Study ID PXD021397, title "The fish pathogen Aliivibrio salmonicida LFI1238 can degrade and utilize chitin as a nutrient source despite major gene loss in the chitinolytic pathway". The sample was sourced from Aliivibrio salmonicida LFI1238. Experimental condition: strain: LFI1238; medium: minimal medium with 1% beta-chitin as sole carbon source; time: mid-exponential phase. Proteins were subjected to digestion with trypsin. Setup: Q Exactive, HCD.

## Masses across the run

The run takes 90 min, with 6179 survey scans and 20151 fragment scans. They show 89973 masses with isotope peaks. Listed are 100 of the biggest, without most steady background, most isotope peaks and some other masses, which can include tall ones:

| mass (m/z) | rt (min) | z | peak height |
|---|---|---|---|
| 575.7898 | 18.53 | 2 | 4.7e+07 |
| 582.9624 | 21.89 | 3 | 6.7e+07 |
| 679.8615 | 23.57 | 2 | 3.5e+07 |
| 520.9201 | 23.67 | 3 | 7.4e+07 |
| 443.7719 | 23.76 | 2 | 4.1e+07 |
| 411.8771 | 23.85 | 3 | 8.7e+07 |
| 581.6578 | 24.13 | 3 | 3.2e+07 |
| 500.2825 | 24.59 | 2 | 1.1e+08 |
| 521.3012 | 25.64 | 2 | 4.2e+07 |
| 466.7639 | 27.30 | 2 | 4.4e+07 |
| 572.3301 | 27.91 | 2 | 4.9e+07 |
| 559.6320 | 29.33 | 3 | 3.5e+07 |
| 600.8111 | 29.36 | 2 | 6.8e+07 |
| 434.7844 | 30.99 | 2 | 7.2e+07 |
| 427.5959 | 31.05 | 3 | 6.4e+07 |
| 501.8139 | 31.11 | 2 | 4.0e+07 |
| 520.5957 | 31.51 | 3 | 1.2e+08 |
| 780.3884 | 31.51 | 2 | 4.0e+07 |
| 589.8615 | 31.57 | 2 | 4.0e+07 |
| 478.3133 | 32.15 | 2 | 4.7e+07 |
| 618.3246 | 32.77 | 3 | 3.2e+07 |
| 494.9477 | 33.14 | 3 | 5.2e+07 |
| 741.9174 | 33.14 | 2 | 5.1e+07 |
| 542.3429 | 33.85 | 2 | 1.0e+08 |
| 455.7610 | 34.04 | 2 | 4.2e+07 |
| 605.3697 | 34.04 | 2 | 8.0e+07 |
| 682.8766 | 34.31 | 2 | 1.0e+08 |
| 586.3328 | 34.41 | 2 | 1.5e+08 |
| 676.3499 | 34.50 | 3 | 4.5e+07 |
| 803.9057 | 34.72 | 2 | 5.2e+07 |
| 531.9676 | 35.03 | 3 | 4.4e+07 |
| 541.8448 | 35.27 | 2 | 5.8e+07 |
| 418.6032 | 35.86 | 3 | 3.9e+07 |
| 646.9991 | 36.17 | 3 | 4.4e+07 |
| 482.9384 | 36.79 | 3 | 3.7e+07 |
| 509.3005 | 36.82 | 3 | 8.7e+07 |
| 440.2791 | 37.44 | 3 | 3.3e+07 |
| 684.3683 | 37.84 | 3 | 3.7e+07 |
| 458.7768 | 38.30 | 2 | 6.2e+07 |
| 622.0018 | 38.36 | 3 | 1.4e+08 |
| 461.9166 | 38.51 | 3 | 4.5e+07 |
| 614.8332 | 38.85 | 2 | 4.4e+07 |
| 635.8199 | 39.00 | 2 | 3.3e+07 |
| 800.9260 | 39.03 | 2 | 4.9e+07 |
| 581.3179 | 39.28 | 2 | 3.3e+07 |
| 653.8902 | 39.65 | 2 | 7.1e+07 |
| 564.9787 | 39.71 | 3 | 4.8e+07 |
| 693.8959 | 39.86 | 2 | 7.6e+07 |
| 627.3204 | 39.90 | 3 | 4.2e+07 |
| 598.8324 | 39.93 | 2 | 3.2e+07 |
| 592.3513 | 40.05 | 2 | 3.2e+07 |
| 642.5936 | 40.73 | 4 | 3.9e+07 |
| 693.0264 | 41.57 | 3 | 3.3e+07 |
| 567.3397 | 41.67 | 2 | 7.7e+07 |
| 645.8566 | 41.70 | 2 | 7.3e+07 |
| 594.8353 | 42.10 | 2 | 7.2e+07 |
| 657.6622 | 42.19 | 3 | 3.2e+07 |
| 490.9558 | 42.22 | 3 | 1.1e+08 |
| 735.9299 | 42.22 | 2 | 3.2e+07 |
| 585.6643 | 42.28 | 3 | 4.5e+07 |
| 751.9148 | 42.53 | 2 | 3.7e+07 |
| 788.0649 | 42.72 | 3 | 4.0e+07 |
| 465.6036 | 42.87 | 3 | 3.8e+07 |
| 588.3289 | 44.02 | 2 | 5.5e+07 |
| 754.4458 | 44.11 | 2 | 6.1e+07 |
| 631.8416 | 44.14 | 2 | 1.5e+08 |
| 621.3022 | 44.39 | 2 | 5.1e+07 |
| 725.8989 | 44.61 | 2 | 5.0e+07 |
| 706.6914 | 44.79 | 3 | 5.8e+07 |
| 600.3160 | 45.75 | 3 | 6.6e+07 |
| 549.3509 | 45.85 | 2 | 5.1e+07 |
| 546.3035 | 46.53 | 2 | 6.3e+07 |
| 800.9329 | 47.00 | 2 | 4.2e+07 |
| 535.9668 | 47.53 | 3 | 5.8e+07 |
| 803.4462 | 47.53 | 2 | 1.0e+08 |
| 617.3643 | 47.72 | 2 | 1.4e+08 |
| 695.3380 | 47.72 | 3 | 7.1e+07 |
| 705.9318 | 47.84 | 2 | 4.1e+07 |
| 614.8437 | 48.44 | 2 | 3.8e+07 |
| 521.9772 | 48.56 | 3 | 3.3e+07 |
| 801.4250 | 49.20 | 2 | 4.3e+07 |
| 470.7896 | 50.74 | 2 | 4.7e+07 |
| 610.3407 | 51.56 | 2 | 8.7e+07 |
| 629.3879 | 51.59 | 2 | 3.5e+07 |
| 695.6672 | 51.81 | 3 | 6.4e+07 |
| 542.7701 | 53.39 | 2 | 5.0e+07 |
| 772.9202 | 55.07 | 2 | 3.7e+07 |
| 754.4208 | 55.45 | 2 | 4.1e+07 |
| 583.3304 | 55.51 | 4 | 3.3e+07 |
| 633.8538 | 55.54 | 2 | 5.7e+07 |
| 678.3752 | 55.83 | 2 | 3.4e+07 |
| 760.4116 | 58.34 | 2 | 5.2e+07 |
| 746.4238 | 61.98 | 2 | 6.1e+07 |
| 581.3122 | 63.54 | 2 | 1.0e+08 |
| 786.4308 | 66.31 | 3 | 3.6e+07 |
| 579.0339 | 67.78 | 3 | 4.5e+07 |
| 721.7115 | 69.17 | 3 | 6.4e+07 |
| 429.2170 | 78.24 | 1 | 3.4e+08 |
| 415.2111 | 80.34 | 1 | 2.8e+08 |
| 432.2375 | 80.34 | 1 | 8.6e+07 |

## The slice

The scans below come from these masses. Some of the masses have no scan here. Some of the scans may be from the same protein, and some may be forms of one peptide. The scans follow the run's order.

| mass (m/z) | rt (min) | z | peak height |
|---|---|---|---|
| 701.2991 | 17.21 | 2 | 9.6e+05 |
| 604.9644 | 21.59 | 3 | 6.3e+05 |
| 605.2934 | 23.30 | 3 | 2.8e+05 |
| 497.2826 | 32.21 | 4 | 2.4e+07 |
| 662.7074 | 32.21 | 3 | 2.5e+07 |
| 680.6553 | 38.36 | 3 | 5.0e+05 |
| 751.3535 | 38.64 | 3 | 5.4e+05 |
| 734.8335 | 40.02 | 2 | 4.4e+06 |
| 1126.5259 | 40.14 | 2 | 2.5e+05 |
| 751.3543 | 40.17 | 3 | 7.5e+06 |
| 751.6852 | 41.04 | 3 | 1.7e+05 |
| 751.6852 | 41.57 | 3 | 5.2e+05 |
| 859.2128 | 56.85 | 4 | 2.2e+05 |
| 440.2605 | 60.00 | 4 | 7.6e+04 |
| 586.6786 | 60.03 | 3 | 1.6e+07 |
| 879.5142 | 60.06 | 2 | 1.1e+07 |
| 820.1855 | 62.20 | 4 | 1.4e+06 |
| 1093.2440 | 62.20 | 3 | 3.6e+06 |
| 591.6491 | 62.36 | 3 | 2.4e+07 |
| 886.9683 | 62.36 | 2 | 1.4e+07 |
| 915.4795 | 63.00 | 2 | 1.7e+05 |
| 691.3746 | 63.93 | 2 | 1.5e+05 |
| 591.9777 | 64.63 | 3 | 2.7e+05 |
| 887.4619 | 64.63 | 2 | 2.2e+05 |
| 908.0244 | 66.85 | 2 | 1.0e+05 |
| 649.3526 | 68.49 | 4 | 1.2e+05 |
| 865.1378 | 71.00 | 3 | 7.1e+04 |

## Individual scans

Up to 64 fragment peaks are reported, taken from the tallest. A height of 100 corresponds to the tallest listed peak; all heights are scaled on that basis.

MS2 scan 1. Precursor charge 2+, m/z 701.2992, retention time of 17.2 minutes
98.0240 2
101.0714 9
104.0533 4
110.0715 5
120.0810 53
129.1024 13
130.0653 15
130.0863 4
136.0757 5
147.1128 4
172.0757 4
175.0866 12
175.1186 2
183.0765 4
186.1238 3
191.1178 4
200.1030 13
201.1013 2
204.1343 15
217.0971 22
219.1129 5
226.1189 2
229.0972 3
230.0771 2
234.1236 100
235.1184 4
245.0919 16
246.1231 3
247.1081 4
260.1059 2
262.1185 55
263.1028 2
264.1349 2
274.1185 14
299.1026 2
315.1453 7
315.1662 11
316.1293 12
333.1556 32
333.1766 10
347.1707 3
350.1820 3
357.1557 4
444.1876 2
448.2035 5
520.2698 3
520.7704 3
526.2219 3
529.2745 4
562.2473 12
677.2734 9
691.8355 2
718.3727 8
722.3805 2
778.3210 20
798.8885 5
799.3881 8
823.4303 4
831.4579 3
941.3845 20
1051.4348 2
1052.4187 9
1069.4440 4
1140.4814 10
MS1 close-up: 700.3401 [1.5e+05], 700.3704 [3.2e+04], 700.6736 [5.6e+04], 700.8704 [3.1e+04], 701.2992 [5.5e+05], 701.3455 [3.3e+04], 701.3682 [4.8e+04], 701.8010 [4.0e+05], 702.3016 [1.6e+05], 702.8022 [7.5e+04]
Peaks accounted for:
234.1236  a2
262.1185  b2
120.0810  immonium F
333.1556  b3
941.3845  y8
778.3210  y7
245.0919  b2-NH3
204.1343  y2
200.1030  AQ internal
129.1024  y1-H2O
316.1293  b3-NH3
562.2473  y5
315.1662  y3-H2O
333.1766  y3
1140.4814  y10
101.0714  immonium Q
1052.4187  y9-NH3
677.2734  y6
315.1453  b3-H2O
448.2035  y4
136.0757  immonium Y
219.1129  FA internal
191.1178  FA-CO internal
147.1128  y1
1069.4440  y9
130.0863  y1-NH3
526.2219  y9-H2O²⁺
186.1238  y2-H2O
347.1707  FAQ internal
230.0771  DN internal
1051.4348  y9-H2O
444.1876  b4-NH3
Peptide call: NFAQYTDNDEGK
Conf.: 99%
Source protein: Phosphoenolpyruvate carboxykinase (ATP) (pckA, B6EGP7)

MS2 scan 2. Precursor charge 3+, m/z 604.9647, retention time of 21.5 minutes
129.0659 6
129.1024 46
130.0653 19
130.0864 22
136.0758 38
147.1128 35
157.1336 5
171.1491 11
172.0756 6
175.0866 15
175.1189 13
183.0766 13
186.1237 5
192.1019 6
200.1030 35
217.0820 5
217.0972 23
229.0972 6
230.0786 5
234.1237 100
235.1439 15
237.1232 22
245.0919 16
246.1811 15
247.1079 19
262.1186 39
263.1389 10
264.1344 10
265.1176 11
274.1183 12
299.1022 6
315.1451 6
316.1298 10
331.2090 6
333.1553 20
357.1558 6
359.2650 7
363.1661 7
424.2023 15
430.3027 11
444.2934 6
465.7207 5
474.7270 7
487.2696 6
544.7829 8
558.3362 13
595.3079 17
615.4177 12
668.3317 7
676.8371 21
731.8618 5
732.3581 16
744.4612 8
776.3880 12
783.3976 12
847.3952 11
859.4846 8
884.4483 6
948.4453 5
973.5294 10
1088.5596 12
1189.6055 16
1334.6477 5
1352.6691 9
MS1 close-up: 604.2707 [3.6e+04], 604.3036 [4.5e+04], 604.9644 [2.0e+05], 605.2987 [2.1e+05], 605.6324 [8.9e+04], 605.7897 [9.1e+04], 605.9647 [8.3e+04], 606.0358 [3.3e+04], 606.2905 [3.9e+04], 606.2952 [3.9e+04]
Compared with scan 1, the neutral mass is about 411.29 Da heavier. Shared peaks include that scan's b2, b3 and y1. Moved by the same mass: that scan's y2 to 615.4177 (y6 here), y3 to 744.4612 (y7 here), y4 to 859.4846 (y8 here), y5 to 973.5294 (y9 here), y6 to 1088.5596 (y10 here).
Peaks accounted for:
234.1237  a2
129.1024  y1-H2O
262.1186  b2
136.0758  immonium Y
147.1128  y1
200.1030  AQ internal
237.1232  YT-CO internal
130.0864  y1-NH3
676.8371  y12²⁺
333.1553  b3
247.1079  YT-H2O internal
595.3079  y11²⁺
732.3581  y13-NH3²⁺
1189.6055  y11
245.0919  b2-NH3
246.1811  y2
776.3880  y14²⁺
615.4177  y6
1088.5596  y10
265.1176  YT internal
430.3027  y4
973.5294  y9
316.1298  b3-NH3
1352.6691  y12
744.4612  y7
544.7829  y10²⁺
859.4846  y8
363.1661  AQY internal
359.2650  y3
487.2696  y9²⁺
315.1451  b3-H2O
230.0786  DN internal
217.0820  TD internal
731.8618  y13-H2O²⁺
1334.6477  y12-H2O
186.1237  GK internal
Peptide call: NFAQYTDNDEGKALVK
Conf.: 99%
Source protein: Phosphoenolpyruvate carboxykinase (ATP) (pckA, B6EGP7)

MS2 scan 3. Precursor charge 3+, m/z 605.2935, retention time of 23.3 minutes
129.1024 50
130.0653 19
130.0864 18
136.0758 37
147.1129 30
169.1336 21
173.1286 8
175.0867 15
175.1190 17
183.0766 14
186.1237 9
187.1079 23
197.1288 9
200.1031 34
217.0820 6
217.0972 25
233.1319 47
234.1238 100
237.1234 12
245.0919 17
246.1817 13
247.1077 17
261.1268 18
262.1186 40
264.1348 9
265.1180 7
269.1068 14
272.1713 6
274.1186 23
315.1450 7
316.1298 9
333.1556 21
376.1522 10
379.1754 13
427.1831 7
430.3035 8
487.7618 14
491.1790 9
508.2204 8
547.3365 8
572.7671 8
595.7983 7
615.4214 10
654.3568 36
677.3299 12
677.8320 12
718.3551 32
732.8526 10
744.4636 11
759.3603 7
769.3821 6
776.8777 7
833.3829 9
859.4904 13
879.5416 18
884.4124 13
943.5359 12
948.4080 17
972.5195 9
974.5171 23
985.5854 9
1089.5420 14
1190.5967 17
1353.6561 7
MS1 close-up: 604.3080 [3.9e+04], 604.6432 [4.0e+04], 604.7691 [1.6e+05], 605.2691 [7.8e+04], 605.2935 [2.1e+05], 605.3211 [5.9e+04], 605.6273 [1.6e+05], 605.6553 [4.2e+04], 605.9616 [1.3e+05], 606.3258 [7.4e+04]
Against scan 2, the neutral mass is about 0.99 Da heavier. Shared peaks include that scan's b2, b3, y1, y2, y4, y6, y7 and y8. Moved by the same mass, divided by the ion's charge: scan 2's y9 to 974.5171, y9²⁺ to 487.7618, y10 to 1089.5420, y11 to 1190.5967, y11²⁺ to 595.7983.
Peaks accounted for:
234.1238  a2
129.1024  y1-H2O
262.1186  b2
136.0758  immonium Y
200.1031  AQ internal
147.1129  y1
974.5171  y9
333.1556  b3
130.0864  y1-NH3
1190.5967  y11
247.1077  YT-H2O internal
245.0919  b2-NH3
1089.5420  y10
487.7618  y9²⁺
859.4904  y8
246.1817  y2
677.8320  y12²⁺+i
237.1234  YT-CO internal
677.3299  y12²⁺
744.4636  y7
615.4214  y6
732.8526  y13-NH3²⁺
186.1237  GK internal
316.1298  b3-NH3
430.3035  y4
776.8777  y14²⁺
595.7983  y11²⁺
315.1450  b3-H2O
265.1180  YT internal
1353.6561  y12
217.0820  TD internal
Peptide call: NFAQYTDN(deam)DEGKALVK
Conf.: 99%
Source protein: Phosphoenolpyruvate carboxykinase (ATP) (pckA, B6EGP7)

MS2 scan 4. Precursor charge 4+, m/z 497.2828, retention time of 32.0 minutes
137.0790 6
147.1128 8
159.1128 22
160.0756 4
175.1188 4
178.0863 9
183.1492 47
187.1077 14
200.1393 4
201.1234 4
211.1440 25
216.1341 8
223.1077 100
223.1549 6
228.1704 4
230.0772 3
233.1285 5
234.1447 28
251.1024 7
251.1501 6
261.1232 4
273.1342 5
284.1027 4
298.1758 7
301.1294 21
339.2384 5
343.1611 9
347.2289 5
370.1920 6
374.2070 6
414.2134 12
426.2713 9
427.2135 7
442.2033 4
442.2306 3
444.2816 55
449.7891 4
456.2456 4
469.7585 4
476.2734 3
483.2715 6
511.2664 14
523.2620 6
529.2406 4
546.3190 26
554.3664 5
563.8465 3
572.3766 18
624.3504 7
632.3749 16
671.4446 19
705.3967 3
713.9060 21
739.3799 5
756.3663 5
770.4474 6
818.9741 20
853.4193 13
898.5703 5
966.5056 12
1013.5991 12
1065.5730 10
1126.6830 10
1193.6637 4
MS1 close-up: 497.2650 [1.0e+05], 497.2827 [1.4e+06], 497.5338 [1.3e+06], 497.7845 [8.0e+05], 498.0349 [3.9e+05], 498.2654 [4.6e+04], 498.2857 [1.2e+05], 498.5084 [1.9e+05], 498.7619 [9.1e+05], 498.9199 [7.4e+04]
Peaks accounted for:
223.1077  SY-CO internal
444.2816  y4
183.1492  PI-CO internal
234.1447  y2
546.3190  y14³⁺
211.1440  PI internal
159.1128  a2
713.9060  y12²⁺
301.1294  YH internal
818.9741  y14²⁺
671.4446  y6
572.3766  y5
632.3749  y11²⁺
187.1077  b2
511.2664  PIYH internal
414.2134  IYH internal
1013.5991  y9
1126.6830  y10
426.2713  y4-H2O
343.1611  IDN internal
147.1128  y1
216.1341  y2-H2O
251.1024  SY internal
298.1758  PIS internal
624.3504  PIYHI internal
223.1549  HI-CO internal
251.1501  HI internal
770.4474  y13²⁺
374.2070  YPI internal
898.5703  y8
233.1285  YP-CO internal
273.1342  YH-CO internal
339.2384  KPI internal
554.3664  y5-H2O
739.3799  PIYHID internal
347.2289  y3
261.1232  YP internal
228.1704  VK internal
529.2406  YHID internal
456.2456  IDNI internal
449.7891  y8²⁺
201.1234  IS internal
230.0772  DN internal
563.8465  y10²⁺
476.2734  y12³⁺
442.2306  DNIV internal
705.3967  y12-NH3²⁺
Peptide call: VSYPIYHIDNIVKPISK
Conf.: 99%
Source protein: Phosphoenolpyruvate carboxykinase (ATP) (pckA, B6EGP7)

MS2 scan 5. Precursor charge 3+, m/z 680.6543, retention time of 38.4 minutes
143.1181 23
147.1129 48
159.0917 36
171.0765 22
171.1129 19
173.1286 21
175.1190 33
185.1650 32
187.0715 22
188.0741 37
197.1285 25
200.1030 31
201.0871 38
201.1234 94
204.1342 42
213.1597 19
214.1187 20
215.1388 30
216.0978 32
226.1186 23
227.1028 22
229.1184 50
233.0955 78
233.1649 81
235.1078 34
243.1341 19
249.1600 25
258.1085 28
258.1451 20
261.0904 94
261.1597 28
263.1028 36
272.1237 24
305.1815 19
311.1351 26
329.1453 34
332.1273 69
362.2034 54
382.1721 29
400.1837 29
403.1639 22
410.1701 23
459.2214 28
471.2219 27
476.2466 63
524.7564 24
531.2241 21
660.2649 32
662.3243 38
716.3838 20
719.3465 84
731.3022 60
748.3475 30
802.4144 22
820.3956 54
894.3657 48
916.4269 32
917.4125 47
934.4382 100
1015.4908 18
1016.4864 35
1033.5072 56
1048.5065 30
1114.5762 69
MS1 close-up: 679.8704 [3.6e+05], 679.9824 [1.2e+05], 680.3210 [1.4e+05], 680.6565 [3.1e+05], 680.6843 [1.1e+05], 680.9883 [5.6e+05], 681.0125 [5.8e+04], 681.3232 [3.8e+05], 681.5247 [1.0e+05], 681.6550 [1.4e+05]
Peaks accounted for:
934.4382  y9
261.0904  b2
719.3465  y7
233.0955  a2
332.1273  b3
476.2466  y5
731.3022  b8
1033.5072  y10
362.2034  y4
820.3956  y8
147.1129  y1
894.3657  b9
917.4125  y9-NH3
204.1342  y2
662.3243  y6
201.0871  EA internal
159.0917  immonium W
1016.4864  y10-NH3
235.1078  AY internal
329.1453  EAAG internal
216.0978  NT internal
660.2649  b7
916.4269  y9-H2O
185.1650  IV-CO internal
200.1030  AAG internal
459.2214  y5-NH3
258.1085  GAE internal
272.1237  EAA internal
403.1639  b4
531.2241  b6
214.1187  VN internal
213.1597  IV internal
305.1815  y3
1015.4908  y10-H2O
Peptide call: MEAAGAEAYIVNTGWNGTGK
Conf.: 99%
Source protein: Phosphoenolpyruvate carboxykinase (ATP) (pckA, B6EGP7)

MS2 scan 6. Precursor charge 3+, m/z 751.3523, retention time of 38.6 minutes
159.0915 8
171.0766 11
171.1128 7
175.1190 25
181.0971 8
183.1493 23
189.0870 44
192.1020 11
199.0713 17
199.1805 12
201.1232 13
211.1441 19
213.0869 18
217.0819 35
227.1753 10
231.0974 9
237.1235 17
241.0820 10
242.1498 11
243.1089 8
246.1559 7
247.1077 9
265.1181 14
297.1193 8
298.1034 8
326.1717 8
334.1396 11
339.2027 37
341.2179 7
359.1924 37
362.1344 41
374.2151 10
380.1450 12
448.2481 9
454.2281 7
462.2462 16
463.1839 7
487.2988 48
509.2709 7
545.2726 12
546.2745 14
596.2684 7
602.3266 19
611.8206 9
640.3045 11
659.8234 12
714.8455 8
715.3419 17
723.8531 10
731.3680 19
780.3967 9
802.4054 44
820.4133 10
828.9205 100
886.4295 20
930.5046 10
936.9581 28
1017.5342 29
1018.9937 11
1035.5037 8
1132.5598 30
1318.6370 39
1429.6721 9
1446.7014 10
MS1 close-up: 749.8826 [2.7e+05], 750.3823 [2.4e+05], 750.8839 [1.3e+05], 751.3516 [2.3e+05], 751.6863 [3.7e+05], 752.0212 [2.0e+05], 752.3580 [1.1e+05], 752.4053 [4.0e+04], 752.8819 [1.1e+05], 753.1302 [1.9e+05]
Peaks accounted for:
828.9205  y14²⁺
487.2988  y4
189.0870  a2
802.4054  y7
362.1344  b3-H2O
1318.6370  y11
339.2027  PLQ internal
217.0819  b2
1132.5598  y10
1017.5342  y9
936.9581  y16²⁺
175.1190  y1
183.1493  PL-CO internal
886.4295  y15²⁺
211.1441  PL internal
602.3266  y5
731.3680  y6
213.0869  DP internal
237.1235  TY-CO internal
199.0713  b2-H2O
715.3419  y12-NH3²⁺
265.1181  TY internal
380.1450  b3
659.8234  y11²⁺
640.3045  PLQWD internal
242.1498  LQ internal
723.8531  y12²⁺
820.4133  y14-NH3²⁺
374.2151  y3
1446.7014  y12
930.5046  y8
1429.6721  y12-NH3
247.1077  TY-H2O internal
780.3967  y13²⁺
326.1717  DPL internal
714.8455  y12-H2O²⁺
159.0915  immonium W
463.1839  b4-H2O
509.2709  y9²⁺
454.2281  DPLQ internal
Peptide call: DTYTDPLQWDSKAEDLAQR
Conf.: 99%
Source protein: Phosphoenolpyruvate carboxykinase (ATP) (pckA, B6EGP7)

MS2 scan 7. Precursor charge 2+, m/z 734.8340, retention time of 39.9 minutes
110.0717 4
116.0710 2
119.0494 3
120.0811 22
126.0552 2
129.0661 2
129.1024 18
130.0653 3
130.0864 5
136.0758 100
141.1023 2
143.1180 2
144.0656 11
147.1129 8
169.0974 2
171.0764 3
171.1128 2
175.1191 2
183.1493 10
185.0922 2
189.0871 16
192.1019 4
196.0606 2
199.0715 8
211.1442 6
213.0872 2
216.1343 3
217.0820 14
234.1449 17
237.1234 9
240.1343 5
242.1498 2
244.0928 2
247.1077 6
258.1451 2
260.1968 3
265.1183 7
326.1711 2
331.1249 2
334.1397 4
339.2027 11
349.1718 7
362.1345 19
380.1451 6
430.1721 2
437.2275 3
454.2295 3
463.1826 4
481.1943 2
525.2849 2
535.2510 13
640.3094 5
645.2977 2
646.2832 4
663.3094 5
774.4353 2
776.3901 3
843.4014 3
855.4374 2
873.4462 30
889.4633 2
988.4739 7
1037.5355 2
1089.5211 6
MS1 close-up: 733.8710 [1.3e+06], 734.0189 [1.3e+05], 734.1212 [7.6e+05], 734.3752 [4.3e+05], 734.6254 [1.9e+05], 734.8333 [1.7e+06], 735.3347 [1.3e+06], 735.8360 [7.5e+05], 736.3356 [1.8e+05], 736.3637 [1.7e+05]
Compared with scan 6, the neutral mass is about 783.38 Da lighter. Shared peaks include that scan's b2 and b3. Moved by the same mass, divided by the ion's charge: that scan's y10 to 349.1718 (y3 here), y11 to 535.2510 (y4 here), y12 to 663.3094 (y5 here), y14²⁺ to 437.2275 (y7²⁺ here).
Peaks accounted for:
136.0758  immonium Y
873.4462  y7
362.1345  b3-H2O
129.1024  y1-H2O
234.1449  y2
189.0871  a2
217.0820  b2
535.2510  y4
339.2027  PLQ internal
183.1493  PL-CO internal
237.1234  TY-CO internal
147.1129  y1
199.0715  b2-H2O
349.1718  y3
988.4739  y8
265.1183  TY internal
1089.5211  y9
247.1077  TY-H2O internal
380.1451  b3
211.1442  PL internal
130.0864  y1-NH3
640.3094  PLQWD internal
663.3094  y5
646.2832  y5-NH3
463.1826  b4-H2O
454.2295  DPLQ internal
437.2275  y7²⁺
216.1343  y2-H2O
776.3901  y6
645.2977  y5-H2O
326.1711  DPL internal
481.1943  b4
213.0872  DP internal
185.0922  DP-CO internal
242.1498  LQ internal
525.2849  PLQW internal
430.1721  QWD internal
855.4374  y7-H2O
Peptide call: DTYTDPLQWDSK
Conf.: 99%
Source protein: Phosphoenolpyruvate carboxykinase (ATP) (pckA, B6EGP7)

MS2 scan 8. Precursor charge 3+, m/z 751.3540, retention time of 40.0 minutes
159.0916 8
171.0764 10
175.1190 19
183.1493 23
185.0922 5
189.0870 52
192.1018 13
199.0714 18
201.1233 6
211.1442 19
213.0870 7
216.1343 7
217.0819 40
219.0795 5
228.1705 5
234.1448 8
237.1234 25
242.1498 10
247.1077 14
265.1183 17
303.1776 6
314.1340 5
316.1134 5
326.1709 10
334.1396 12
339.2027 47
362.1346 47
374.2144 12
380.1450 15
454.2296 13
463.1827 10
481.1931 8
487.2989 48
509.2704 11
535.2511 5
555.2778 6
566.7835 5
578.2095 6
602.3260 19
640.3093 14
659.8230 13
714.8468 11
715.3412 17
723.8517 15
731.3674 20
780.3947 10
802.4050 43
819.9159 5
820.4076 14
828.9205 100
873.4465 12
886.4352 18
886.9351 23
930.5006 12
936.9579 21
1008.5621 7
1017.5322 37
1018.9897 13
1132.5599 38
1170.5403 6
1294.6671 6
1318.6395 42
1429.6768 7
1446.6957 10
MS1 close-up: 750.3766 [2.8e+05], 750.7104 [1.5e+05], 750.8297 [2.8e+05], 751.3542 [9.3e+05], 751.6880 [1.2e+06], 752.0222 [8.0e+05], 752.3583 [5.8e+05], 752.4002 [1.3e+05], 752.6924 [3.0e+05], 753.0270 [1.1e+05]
The same precursor as scan 6. Recurring here: that scan's y11, y11²⁺, y12, y12²⁺, y13²⁺, y14²⁺, y15²⁺ and y16²⁺.
Peaks accounted for:
828.9205  y14²⁺
189.0870  a2
487.2989  y4
339.2027  PLQ internal
362.1346  b3-H2O
802.4050  y7
1318.6395  y11
217.0819  b2
1132.5599  y10
1017.5322  y9
237.1234  TY-CO internal
183.1493  PL-CO internal
886.9351  y15²⁺+i
936.9579  y16²⁺
731.3674  y6
602.3260  y5
211.1442  PL internal
175.1190  y1
886.4352  y15²⁺
199.0714  b2-H2O
265.1183  TY internal
715.3412  y12-NH3²⁺
723.8517  y12²⁺
380.1450  b3
640.3093  PLQWD internal
820.4076  y14-NH3²⁺
247.1077  TY-H2O internal
454.2296  DPLQ internal
659.8230  y11²⁺
374.2144  y3
930.5006  y8
509.2704  y9²⁺
714.8468  y12-H2O²⁺
780.3947  y13²⁺
1446.6957  y12
242.1498  LQ internal
463.1827  b4-H2O
326.1709  DPL internal
481.1931  b4
159.0916  immonium W
216.1343  SK internal
213.0870  DP internal
1429.6768  y12-NH3
303.1776  y2
578.2095  b5-H2O
316.1134  AED internal
185.0922  DP-CO internal
566.7835  y10²⁺
314.1340  TDP internal
819.9159  y14-H2O²⁺
Peptide call: DTYTDPLQWDSKAEDLAQR
Conf.: 99%
Source protein: Phosphoenolpyruvate carboxykinase (ATP) (pckA, B6EGP7)

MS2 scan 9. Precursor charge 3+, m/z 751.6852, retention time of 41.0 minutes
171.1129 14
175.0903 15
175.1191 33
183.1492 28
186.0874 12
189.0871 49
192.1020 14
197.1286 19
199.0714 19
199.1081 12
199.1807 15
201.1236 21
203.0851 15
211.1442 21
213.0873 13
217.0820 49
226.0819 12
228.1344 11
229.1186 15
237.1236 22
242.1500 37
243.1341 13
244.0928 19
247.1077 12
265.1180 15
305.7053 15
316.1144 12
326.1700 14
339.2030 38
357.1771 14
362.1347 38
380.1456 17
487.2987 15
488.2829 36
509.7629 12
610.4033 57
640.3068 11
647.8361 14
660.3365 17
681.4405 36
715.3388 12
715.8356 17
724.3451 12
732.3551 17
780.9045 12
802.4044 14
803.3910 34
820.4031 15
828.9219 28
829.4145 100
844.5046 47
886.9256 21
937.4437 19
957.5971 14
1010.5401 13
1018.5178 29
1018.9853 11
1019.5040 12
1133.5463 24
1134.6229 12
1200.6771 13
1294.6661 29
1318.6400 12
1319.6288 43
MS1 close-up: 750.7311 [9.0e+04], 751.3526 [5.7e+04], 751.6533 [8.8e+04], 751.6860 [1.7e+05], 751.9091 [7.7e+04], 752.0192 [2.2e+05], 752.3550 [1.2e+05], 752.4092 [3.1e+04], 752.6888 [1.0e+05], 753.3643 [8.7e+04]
Compared with scan 8, the neutral mass is about 0.99 Da heavier. Shared peaks include scan 8's b2, b3 and y1. Shifted by that mass, divided by the ion's charge: that scan's y4 to 488.2829, y6 to 732.3551, y7 to 803.3910, y9 to 1018.5178, y9²⁺ to 509.7629.
Peaks accounted for:
829.4145  y14²⁺
217.0820  b2
189.0871  a2
1319.6288  y11
339.2030  PLQ internal
362.1347  b3-H2O
242.1500  LQ internal
488.2829  y4
803.3910  y7
175.1191  y1
1018.5178  y9
183.1492  PL-CO internal
1133.5463  y10
237.1236  TY-CO internal
201.1236  DL-CO internal
211.1442  PL internal
886.9256  y15²⁺
937.4437  y16²⁺
199.0714  b2-H2O
732.3551  y6
380.1456  b3
715.8356  y12-NH3²⁺
265.1180  TY internal
229.1186  DL internal
820.4031  y14-H2O²⁺
326.1700  DPL internal
213.0873  DP internal
316.1144  AED internal
509.7629  y9²⁺
247.1077  TY-H2O internal
724.3451  y12²⁺
1018.9853  y17²⁺
640.3068  PLQWD internal
Peptide call: DTYTDPLQWDSKAEDLAQ(deam)R
Conf.: 95%
Source protein: Phosphoenolpyruvate carboxykinase (ATP) (pckA, B6EGP7)

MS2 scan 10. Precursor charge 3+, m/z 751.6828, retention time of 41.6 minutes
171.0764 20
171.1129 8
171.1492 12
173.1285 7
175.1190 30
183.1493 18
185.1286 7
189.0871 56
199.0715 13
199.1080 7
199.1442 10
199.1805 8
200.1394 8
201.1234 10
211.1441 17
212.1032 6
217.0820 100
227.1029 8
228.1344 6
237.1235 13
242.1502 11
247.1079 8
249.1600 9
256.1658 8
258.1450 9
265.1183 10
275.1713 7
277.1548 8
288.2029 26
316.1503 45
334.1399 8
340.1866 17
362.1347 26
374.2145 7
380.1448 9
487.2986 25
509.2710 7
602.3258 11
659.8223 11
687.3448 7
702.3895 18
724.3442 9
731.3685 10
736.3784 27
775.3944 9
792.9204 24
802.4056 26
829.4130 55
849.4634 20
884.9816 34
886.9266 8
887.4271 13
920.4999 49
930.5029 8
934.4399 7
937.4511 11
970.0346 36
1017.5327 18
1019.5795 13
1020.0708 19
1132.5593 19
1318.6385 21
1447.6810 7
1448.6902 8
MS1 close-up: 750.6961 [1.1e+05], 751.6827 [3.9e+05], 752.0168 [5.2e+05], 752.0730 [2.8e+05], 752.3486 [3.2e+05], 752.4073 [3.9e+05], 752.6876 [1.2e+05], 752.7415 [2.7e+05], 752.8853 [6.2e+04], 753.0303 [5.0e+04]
Same precursor as scan 9. A modification may sit on another residue here, which would move the fragments between the two sites. Shared peaks include scan 9's b2, b3, y1, y12²⁺, y14²⁺, y15²⁺ and y16²⁺.
Peaks accounted for:
217.0820  b2
189.0871  a2
829.4130  y14²⁺
175.1190  y1
802.4056  y7
362.1347  b3-H2O
487.2986  y4
1318.6385  y11
1132.5593  y10
1017.5327  y9
183.1493  PL-CO internal
340.1866  PLQ(deam) internal
211.1441  PL internal
887.4271  y15²⁺+i
237.1235  TY-CO internal
199.0715  b2-H2O
602.3258  y5
659.8223  y11²⁺
937.4511  y16²⁺
731.3685  y6
265.1183  TY internal
724.3442  y12²⁺
380.1448  b3
886.9266  y15²⁺
930.5029  y8
200.1394  KA internal
1448.6902  y12+i
247.1079  TY-H2O internal
1447.6810  y12
374.2145  y3
509.2710  y9²⁺
185.1286  LA internal
Peptide call: DTYTDPLQ(deam)WDSKAEDLAQR
Conf.: 99%
Source protein: Phosphoenolpyruvate carboxykinase (ATP) (pckA, B6EGP7)

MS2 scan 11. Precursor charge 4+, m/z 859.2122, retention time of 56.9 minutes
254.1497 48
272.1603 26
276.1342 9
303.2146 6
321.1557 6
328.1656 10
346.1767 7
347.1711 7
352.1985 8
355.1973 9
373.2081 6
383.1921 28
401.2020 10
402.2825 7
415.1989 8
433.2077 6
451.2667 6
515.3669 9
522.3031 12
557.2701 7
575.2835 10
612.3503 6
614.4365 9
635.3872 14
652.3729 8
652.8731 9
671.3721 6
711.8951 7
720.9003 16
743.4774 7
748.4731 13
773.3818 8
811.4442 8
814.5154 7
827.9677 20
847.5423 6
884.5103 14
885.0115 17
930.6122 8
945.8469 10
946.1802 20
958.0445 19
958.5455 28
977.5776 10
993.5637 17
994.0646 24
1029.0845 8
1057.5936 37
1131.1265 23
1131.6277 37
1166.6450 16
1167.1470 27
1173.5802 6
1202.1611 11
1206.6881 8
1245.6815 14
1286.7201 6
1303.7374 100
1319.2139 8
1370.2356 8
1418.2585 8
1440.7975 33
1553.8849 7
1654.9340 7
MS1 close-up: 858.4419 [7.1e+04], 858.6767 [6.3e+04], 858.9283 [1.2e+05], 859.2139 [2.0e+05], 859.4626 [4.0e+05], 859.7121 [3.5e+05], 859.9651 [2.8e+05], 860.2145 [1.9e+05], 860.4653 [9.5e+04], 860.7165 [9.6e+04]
Peaks accounted for:
1303.7374  y11
254.1497  b3-H2O
1131.6277  y20²⁺+i
1057.5936  y19²⁺
1440.7975  y12
383.1921  b4-H2O
958.5455  y16²⁺+i
1167.1470  y21²⁺+i
272.1603  b3
994.0646  y17²⁺+i
1131.1265  y20²⁺
946.1802  y26³⁺+i
827.9677  y14²⁺
958.0445  y16²⁺
885.0115  y15²⁺+i
993.5637  y17²⁺
720.9003  y12²⁺
1166.6450  y21²⁺
1245.6815  y23²⁺
884.5103  y15²⁺
1202.1611  y22²⁺
401.2020  b4
328.1656  PTF-H2O internal
575.2835  PTFSAA internal
977.5776  y8
945.8469  y26³⁺
652.8731  y11²⁺+i
276.1342  AFG internal
515.3669  y4
614.4365  y5
1029.0845  y18²⁺
1319.2139  y24²⁺
1418.2585  y26²⁺
652.3729  y11²⁺
352.1985  TLH internal
1206.6881  y10
347.1711  AAFG internal
814.5154  y7
743.4774  y6
1553.8849  y13
711.8951  y12-H2O²⁺
402.2825  y3
346.1767  PTF internal
1654.9340  y14
373.2081  a4
303.2146  y2
433.2077  PTFS internal
1173.5802  b12
1286.7201  y11-NH3
Peptide call: GITEPTPTFSAAFGAAFLTLHPTQYAEVLVKR
Conf.: 99%
Source protein: Phosphoenolpyruvate carboxykinase (ATP) (pckA, B6EGP7)
Likely also present: YADDYDFQTDSDC(cam)EVILALYR/3 at m/z 858.05, with y3 451.2667, y4 522.3031, y5 635.3872, y6 748.4731, y7 847.5423

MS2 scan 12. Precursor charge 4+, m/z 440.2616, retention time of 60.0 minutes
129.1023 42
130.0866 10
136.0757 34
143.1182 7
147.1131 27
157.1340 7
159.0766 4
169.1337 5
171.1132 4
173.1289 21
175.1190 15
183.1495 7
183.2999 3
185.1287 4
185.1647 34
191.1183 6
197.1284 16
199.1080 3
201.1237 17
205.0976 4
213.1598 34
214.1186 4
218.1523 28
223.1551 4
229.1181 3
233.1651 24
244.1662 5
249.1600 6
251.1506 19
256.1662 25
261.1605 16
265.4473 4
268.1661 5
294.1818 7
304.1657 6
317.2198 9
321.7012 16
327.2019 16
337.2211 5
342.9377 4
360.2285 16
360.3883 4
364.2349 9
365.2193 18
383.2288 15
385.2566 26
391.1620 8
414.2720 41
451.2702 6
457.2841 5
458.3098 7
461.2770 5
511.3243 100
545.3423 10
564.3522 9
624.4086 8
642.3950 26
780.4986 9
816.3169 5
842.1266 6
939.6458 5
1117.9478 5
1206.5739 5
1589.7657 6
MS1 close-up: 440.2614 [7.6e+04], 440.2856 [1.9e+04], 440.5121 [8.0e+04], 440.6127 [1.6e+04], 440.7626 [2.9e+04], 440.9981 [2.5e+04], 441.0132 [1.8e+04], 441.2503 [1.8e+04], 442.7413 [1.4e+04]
Peaks accounted for:
511.3243  y5
129.1023  y1-H2O
414.2720  y4
185.1647  a2
213.1598  b2
218.1523  y2
147.1131  y1
256.1662  y5²⁺
233.1651  IF-CO internal
365.2193  PPVA internal
201.1237  y2-NH3
261.1605  IF internal
197.1284  PV internal
360.2285  b3
130.0866  y1-NH3
317.2198  y3
780.4986  y8
624.4086  y6
391.1620  DAFG internal
143.1182  VA-CO internal
294.1818  PPV internal
304.1657  FGV internal
169.1337  PV-CO internal
268.1661  PVA internal
205.0976  FG internal
171.1132  VA internal
Peptide call: VIFLTADAFGVLPPVAK
Conf.: 99%
Source protein: Phosphoenolpyruvate carboxykinase (ATP) (pckA, B6EGP7)

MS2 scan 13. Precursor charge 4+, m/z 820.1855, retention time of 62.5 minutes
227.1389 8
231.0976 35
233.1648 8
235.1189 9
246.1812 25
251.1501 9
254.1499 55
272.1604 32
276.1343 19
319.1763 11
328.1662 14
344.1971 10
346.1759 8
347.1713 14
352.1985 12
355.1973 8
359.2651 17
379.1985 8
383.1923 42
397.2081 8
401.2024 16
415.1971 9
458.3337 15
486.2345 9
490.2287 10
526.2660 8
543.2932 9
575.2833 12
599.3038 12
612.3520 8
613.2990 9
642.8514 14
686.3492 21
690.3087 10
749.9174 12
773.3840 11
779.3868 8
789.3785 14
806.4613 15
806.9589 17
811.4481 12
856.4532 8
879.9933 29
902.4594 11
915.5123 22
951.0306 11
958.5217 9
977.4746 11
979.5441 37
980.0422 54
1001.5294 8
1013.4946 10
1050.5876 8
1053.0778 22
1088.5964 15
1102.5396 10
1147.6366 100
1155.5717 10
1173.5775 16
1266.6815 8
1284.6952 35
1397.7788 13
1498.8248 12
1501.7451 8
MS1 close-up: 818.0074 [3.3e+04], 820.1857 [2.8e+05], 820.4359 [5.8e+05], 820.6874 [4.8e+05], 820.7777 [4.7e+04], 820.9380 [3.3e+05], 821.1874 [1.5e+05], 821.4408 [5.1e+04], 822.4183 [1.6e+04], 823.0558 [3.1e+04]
Compared with scan 11, this peptide measures about 156.11 Da lighter. Shared peaks include scan 11's b3, b4 and b12. Moved by the same mass: scan 11's y3 to 246.1812 (y2 here), y4 to 359.2651 (y3 here), y5 to 458.3337 (y4 here), y10 to 1050.5876 (y9 here), y11 to 1147.6366 (y10 here).
Peaks accounted for:
1147.6366  y10
254.1499  b3-H2O
980.0422  y18²⁺+i
383.1923  b4-H2O
979.5441  y18²⁺
231.0976  TE internal
1284.6952  y11
272.1604  b3
879.9933  y15²⁺
246.1812  y2
915.5123  y16²⁺
1053.0778  y19²⁺
276.1343  AFG internal
359.2651  y3
806.9589  y14²⁺+i
401.2024  b4
1173.5775  b12
806.4613  y14²⁺
458.3337  y4
1088.5964  y20²⁺
347.1713  AAFG internal
642.8514  y11²⁺
328.1662  PTF-H2O internal
1397.7788  y12
575.2833  PTFSAA internal
749.9174  y13²⁺
352.1985  TLH internal
1498.8248  y13
599.3038  b6
951.0306  y17²⁺
1155.5717  b12-H2O
1102.5396  b11
490.2287  PTQY internal
1013.4946  b10-H2O
690.3087  PTQYAE internal
235.1189  HP internal
251.1501  LH internal
397.2081  PTPT internal
1501.7451  b16-H2O
1266.6815  y11-H2O
346.1759  PTF internal
1050.5876  y9
779.3868  b8-H2O
Peptide call: GITEPTPTFSAAFGAAFLTLHPTQYAEVLVK
Conf.: 99%
Source protein: Phosphoenolpyruvate carboxykinase (ATP) (pckA, B6EGP7)

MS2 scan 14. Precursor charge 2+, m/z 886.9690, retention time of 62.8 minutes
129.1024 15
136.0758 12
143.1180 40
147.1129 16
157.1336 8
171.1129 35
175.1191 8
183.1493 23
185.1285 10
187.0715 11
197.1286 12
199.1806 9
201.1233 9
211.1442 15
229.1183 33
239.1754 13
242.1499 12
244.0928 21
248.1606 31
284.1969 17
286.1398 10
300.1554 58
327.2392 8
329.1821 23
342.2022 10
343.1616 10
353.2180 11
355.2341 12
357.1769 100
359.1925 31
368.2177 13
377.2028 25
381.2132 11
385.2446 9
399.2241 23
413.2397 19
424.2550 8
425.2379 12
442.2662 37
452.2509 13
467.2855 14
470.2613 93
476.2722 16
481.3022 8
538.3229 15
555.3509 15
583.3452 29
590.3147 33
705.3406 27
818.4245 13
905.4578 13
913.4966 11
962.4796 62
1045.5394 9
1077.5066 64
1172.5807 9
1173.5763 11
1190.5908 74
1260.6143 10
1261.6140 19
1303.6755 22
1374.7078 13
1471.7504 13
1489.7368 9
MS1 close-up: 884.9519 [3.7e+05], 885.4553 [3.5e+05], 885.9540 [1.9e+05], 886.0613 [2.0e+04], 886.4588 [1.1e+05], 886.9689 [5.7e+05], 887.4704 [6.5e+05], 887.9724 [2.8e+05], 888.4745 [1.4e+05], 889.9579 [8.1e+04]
Peaks accounted for:
470.2613  b5
1190.5908  y11
1077.5066  y10
962.4796  y9
300.1554  IDA internal
143.1180  a2
442.2662  a5
171.1129  b2
229.1183  ID internal
590.3147  y5
359.1925  y3-H2O
248.1606  y2
583.3452  b6
705.3406  y6
377.2028  y3
399.2241  b4
1303.6755  y12
413.2397  IIDA internal
284.1969  b3
476.2722  y4
147.1129  y1
555.3509  a6
129.1024  y1-H2O
818.4245  y7
905.4578  y8
1374.7078  y13
452.2509  b5-H2O
381.2132  b4-H2O
1173.5763  y11-H2O+i
187.0715  DA internal
185.1285  AI internal
286.1398  LDG internal
342.2022  IID internal
343.1616  IDN internal
201.1233  SI internal
1172.5807  y11-H2O
1489.7368  y14
157.1336  AI-CO internal
Peptide call: GIIDAILDGSIDNVETK
Conf.: 99%
Source protein: Phosphoenolpyruvate carboxykinase (ATP) (pckA, B6EGP7)

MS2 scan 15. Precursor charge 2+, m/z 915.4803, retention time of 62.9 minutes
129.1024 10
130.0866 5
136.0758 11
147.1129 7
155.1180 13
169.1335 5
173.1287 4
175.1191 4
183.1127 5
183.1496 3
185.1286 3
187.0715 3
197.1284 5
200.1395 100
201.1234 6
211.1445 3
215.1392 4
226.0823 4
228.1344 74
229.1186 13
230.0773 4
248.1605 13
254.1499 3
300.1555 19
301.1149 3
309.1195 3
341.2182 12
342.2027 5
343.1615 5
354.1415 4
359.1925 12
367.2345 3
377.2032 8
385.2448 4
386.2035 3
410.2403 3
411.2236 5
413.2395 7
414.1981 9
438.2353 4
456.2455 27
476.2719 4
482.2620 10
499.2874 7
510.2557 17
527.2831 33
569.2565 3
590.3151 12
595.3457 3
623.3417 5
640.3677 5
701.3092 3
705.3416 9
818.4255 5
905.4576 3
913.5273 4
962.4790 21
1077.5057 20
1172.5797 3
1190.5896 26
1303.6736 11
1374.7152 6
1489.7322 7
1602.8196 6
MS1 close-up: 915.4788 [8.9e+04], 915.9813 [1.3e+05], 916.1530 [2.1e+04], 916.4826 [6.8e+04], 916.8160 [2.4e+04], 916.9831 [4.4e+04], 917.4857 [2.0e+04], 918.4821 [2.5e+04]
Compared with scan 14, this peptide measures about 57.02 Da heavier. Recurring here: that scan's y7, y8, y9, y10, y11, y12, y13 and y14. Moved by the same mass: scan 14's b2 to 228.1344, b3 to 341.2182, b4 to 456.2455, b5 to 527.2831, b6 to 640.3677.
Peaks accounted for:
200.1395  a2
228.1344  b2
527.2831  b5
456.2455  b4
1190.5896  y11
962.4790  y9
1077.5057  y10
300.1555  IDA internal
229.1186  ID internal
248.1605  y2
341.2182  b3
590.3151  y5
359.1925  y3-H2O
1303.6736  y12
129.1024  y1-H2O
705.3416  y6
377.2032  y3
499.2874  a5
1489.7322  y14
413.2395  IIDA internal
147.1129  y1
201.1234  SI internal
1602.8196  y15
1374.7152  y13
130.0866  y1-NH3
342.2027  IID internal
818.4255  y7
640.3677  b6
343.1615  IDN internal
183.1127  SI-H2O internal
476.2719  y4
230.0773  DN internal
438.2353  b4-H2O
173.1287  SI-CO internal
185.1286  AI internal
905.4576  y8
1172.5797  y11-H2O
187.0715  DA internal
Peptide call: (cam)-GIIDAILDGSIDNVETK
Conf.: 60%
Source protein: Phosphoenolpyruvate carboxykinase (ATP) (pckA, B6EGP7), if the peptide is right

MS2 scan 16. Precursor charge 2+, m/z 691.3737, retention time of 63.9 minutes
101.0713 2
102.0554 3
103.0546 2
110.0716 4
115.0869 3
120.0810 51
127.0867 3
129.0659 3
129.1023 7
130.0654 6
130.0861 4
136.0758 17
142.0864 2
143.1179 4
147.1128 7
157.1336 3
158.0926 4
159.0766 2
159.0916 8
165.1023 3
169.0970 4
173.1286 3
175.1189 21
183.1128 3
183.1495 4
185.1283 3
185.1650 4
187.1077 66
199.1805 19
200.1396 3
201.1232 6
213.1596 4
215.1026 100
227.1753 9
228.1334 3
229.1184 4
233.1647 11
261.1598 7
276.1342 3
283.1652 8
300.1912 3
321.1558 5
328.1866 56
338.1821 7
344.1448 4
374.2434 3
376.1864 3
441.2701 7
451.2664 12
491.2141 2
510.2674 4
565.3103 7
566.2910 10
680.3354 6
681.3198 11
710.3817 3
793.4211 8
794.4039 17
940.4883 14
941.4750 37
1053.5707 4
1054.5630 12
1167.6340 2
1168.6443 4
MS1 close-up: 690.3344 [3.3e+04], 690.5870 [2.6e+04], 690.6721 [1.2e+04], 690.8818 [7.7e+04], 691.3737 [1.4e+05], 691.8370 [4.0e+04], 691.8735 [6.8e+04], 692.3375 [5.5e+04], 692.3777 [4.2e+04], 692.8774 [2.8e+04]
Peaks accounted for: none made
Peptide call: unassigned

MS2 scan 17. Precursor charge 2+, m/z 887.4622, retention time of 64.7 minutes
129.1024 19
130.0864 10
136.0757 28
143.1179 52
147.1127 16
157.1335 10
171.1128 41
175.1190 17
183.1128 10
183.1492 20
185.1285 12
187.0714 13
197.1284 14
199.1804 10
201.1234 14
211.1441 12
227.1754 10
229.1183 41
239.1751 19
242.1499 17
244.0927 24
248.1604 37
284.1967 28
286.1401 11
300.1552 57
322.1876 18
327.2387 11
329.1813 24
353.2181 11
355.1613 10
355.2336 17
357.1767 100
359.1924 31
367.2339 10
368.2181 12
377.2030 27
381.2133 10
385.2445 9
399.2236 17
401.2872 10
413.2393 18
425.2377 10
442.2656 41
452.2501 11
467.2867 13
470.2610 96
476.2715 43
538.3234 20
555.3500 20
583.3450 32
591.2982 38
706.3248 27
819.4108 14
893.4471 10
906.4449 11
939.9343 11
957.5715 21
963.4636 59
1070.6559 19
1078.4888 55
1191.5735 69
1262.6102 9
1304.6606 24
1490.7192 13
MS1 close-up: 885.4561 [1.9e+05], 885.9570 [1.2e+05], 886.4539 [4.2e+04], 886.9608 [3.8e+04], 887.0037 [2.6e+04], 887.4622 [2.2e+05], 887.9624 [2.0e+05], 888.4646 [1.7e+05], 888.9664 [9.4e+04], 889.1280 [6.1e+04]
Relative to scan 14, the neutral mass is about 0.99 Da heavier. Shared peaks include scan 14's b3, b4, b5, b6, y1, y2, y3 and y4. Moved by the same mass: that scan's y5 to 591.2982, y6 to 706.3248, y7 to 819.4108, y8 to 906.4449, y9 to 963.4636.
Peaks accounted for:
470.2610  b5
1191.5735  y11
963.4636  y9
300.1552  IDA internal
1078.4888  y10
143.1179  a2
476.2715  y4
171.1128  b2
229.1183  ID internal
442.2656  a5
591.2982  y5
248.1604  y2
583.3450  b6
359.1924  y3-H2O
284.1967  b3
706.3248  y6
377.2030  y3
1304.6606  y12
555.3500  a6
129.1024  y1-H2O
413.2393  IIDA internal
399.2236  b4
147.1127  y1
201.1234  SI internal
819.4108  y7
1490.7192  y14
187.0714  DA internal
185.1285  AI internal
906.4449  y8
286.1401  LDG internal
452.2501  b5-H2O
157.1335  AI-CO internal
199.1804  II-CO internal
130.0864  y1-NH3
227.1754  II internal
183.1128  SI-H2O internal
381.2133  b4-H2O
Peptide call: GIIDAILDGSIDN(deam)VETK
Conf.: 99%
Source protein: Phosphoenolpyruvate carboxykinase (ATP) (pckA, B6EGP7)

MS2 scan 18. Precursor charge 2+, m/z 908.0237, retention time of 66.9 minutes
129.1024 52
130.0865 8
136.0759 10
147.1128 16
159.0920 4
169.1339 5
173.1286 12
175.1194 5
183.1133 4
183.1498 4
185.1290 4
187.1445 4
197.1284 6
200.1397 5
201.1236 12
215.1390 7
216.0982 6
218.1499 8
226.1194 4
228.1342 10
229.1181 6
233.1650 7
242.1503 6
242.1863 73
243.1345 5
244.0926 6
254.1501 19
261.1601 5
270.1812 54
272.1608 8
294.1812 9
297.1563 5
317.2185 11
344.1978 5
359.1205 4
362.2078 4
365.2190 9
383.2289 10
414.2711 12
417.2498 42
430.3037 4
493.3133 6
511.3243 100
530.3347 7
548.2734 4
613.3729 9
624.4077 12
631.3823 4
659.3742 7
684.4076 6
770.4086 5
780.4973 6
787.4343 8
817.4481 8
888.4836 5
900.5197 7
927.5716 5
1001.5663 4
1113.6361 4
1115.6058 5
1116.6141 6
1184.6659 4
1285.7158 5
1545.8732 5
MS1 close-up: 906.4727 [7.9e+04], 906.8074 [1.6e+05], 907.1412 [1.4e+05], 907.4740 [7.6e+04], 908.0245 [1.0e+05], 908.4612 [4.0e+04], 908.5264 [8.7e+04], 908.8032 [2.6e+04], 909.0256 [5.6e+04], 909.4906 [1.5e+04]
Compared with scan 12, the neutral mass is about 57.02 Da heavier. Shared peaks include scan 12's y1, y2, y3, y4, y5, y6 and y8. Shifted by that mass: scan 12's b2 to 270.1812, b3 to 417.2498.
Peaks accounted for:
511.3243  y5
242.1863  a2
270.1812  b2
129.1024  a1
417.2498  b3
147.1128  y1
624.4077  y6
414.2711  y4
201.1236  y2-NH3
317.2185  y3
294.1812  PPV internal
613.3729  b5-H2O
365.2190  PPVA internal
130.0865  y1-NH3
218.1499  y2
817.4481  b7
530.3347  b4
215.1390  LT internal
233.1650  IF-CO internal
197.1284  PV internal
780.4973  y8
684.4076  b6-H2O
344.1978  FLT-H2O internal
1285.7158  y13
888.4836  b8
261.1601  IF internal
169.1339  PV-CO internal
1545.8732  y15
200.1397  y2-H2O
927.5716  y9
187.1445  LT-CO internal
1113.6361  y11
631.3823  b5
1184.6659  y12
362.2078  FLT internal
Peptide call: (cam)-VIFLTADAFGVLPPVAK
Conf.: 75%
Source protein: Phosphoenolpyruvate carboxykinase (ATP) (pckA, B6EGP7), if the peptide is right

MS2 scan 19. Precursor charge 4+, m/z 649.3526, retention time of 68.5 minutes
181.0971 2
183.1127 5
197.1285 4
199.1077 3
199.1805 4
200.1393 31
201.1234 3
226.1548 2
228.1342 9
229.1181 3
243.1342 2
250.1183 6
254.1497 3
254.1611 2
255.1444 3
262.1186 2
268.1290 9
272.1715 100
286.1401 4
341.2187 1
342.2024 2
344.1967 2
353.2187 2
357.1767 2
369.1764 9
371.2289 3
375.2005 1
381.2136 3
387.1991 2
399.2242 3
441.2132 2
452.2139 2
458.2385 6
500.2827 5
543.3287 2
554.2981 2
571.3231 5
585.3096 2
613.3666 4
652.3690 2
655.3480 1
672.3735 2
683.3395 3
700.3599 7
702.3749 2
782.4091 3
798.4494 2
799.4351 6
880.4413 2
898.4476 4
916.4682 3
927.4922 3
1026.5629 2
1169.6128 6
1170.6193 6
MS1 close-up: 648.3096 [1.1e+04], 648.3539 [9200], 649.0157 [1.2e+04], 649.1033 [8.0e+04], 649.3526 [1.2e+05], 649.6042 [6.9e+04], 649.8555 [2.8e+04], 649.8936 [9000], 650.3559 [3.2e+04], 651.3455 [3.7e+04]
Peaks accounted for:
272.1715  y2
200.1393  a2
228.1342  b2
268.1290  PTS-H2O internal
369.1764  PGVD internal
458.2385  PVFN internal
1170.6193  y11+i
1169.6128  y11
500.2827  y4
183.1127  SL-H2O internal
571.3231  b5
286.1401  PTS internal
197.1285  PV internal
613.3666  y5
399.2242  PTSL internal
254.1497  PGV internal
201.1234  SL internal
916.4682  y8
255.1444  y2-NH3
229.1181  EV internal
199.1077  PT internal
927.4922  b8
262.1186  FN internal
344.1967  PVF internal
554.2981  b5-NH3
357.1767  NLE internal
387.1991  y3
243.1342  LE internal
1026.5629  b9
181.0971  PT-H2O internal
342.2024  LEV internal
254.1611  y2-H2O
543.3287  a5
798.4494  b7
585.3096  y11²⁺
375.2005  FNL internal
Peptide call: NIPVFNLEVPTSLPGVDTSILDPR with an M+1 precursor
Conf.: 90%
Source protein: Phosphoenolpyruvate carboxykinase (ATP) (pckA, B6EGP7)

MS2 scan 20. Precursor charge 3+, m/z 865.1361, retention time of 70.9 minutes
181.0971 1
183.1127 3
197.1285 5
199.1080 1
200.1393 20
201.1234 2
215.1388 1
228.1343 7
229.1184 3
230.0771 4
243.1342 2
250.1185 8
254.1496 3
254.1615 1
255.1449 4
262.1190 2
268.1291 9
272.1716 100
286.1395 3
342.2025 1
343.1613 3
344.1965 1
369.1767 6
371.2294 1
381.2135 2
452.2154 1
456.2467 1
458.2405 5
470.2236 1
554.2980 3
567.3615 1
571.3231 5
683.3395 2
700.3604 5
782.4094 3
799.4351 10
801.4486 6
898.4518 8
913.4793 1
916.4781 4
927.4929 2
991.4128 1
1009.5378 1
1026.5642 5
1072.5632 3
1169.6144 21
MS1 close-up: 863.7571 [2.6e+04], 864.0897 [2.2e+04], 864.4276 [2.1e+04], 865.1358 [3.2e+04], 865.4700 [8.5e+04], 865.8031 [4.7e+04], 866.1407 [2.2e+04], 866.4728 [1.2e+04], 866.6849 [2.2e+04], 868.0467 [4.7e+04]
Peaks accounted for:
272.1716  y2
1169.6144  y11
200.1393  a2
268.1291  PTS-H2O internal
228.1343  b2
369.1767  PGVD internal
801.4486  y7
458.2405  PVFN internal
1026.5642  b9
571.3231  b5
197.1285  PV internal
255.1449  y2-NH3
916.4781  y8
229.1184  EV internal
554.2980  b5-NH3
1072.5632  y10
286.1395  PTS internal
254.1496  PGV internal
183.1127  SL-H2O internal
243.1342  LE internal
201.1234  SL internal
262.1190  FN internal
927.4929  b8
215.1388  LE-CO internal
199.1080  PT internal
254.1615  y2-H2O
344.1965  PVF internal
181.0971  PT-H2O internal
1009.5378  b9-NH3
470.2236  PGVDT internal
342.2025  LEV internal
456.2467  NLEV internal
Peptide call: NIPVFNLEVPTSLPGVDTSILDPR
Conf.: 90%
Source protein: Phosphoenolpyruvate carboxykinase (ATP) (pckA, B6EGP7)

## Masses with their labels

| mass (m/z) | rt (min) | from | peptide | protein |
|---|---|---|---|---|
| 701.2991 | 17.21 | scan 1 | NFAQYTDNDEGK | pckA |
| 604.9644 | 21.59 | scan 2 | NFAQYTDNDEGKALVK | pckA |
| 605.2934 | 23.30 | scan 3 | NFAQYTDN(deam)DEGKALVK | pckA |
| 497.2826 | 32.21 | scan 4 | VSYPIYHIDNIVKPISK | pckA |
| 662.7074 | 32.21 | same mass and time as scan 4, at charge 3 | VSYPIYHIDNIVKPISK | pckA |
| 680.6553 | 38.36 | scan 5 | MEAAGAEAYIVNTGWNGTGK | pckA |
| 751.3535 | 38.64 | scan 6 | DTYTDPLQWDSKAEDLAQR | pckA |
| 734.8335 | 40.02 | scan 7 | DTYTDPLQWDSK | pckA |
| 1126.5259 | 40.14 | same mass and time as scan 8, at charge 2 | DTYTDPLQWDSKAEDLAQR | pckA |
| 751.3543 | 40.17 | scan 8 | DTYTDPLQWDSKAEDLAQR | pckA |
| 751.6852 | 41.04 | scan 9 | DTYTDPLQWDSKAEDLAQ(deam)R | pckA |
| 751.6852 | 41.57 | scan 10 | DTYTDPLQ(deam)WDSKAEDLAQR | pckA |
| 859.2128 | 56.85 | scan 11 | GITEPTPTFSAAFGAAFLTLHPTQYAEVLVKR | pckA |
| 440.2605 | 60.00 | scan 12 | VIFLTADAFGVLPPVAK | pckA |
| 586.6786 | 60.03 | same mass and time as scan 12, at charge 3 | VIFLTADAFGVLPPVAK | pckA |
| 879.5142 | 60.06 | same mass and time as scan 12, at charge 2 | VIFLTADAFGVLPPVAK | pckA |
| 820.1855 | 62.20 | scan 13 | GITEPTPTFSAAFGAAFLTLHPTQYAEVLVK | pckA |
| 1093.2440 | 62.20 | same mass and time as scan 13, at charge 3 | GITEPTPTFSAAFGAAFLTLHPTQYAEVLVK | pckA |
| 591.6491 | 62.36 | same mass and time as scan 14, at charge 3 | GIIDAILDGSIDNVETK | pckA |
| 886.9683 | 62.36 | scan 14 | GIIDAILDGSIDNVETK | pckA |
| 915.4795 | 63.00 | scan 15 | (cam)-GIIDAILDGSIDNVETK (uncertain) | pckA, if the peptide is right |
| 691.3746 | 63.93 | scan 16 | no label | - |
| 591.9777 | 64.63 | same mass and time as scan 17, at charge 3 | GIIDAILDGSIDN(deam)VETK | pckA |
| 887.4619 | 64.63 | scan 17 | GIIDAILDGSIDN(deam)VETK | pckA |
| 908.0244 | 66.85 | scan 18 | (cam)-VIFLTADAFGVLPPVAK (uncertain) | pckA, if the peptide is right |
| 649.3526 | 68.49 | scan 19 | NIPVFNLEVPTSLPGVDTSILDPR with an M+1 precursor | pckA |
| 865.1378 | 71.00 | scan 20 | NIPVFNLEVPTSLPGVDTSILDPR | pckA |

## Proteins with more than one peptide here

- Scans 1, 2, 3, 4, 5, 6, 7, 8, 9, 10, 11, 12, 13, 14, 17, 19 and 20: 11 peptides of Phosphoenolpyruvate carboxykinase (ATP) (pckA, B6EGP7). These scans cover residues 334-350, 357-373, 397-448, 457-516 and 520-535 of its 541 residues. Scans 15 and 18 may belong here too.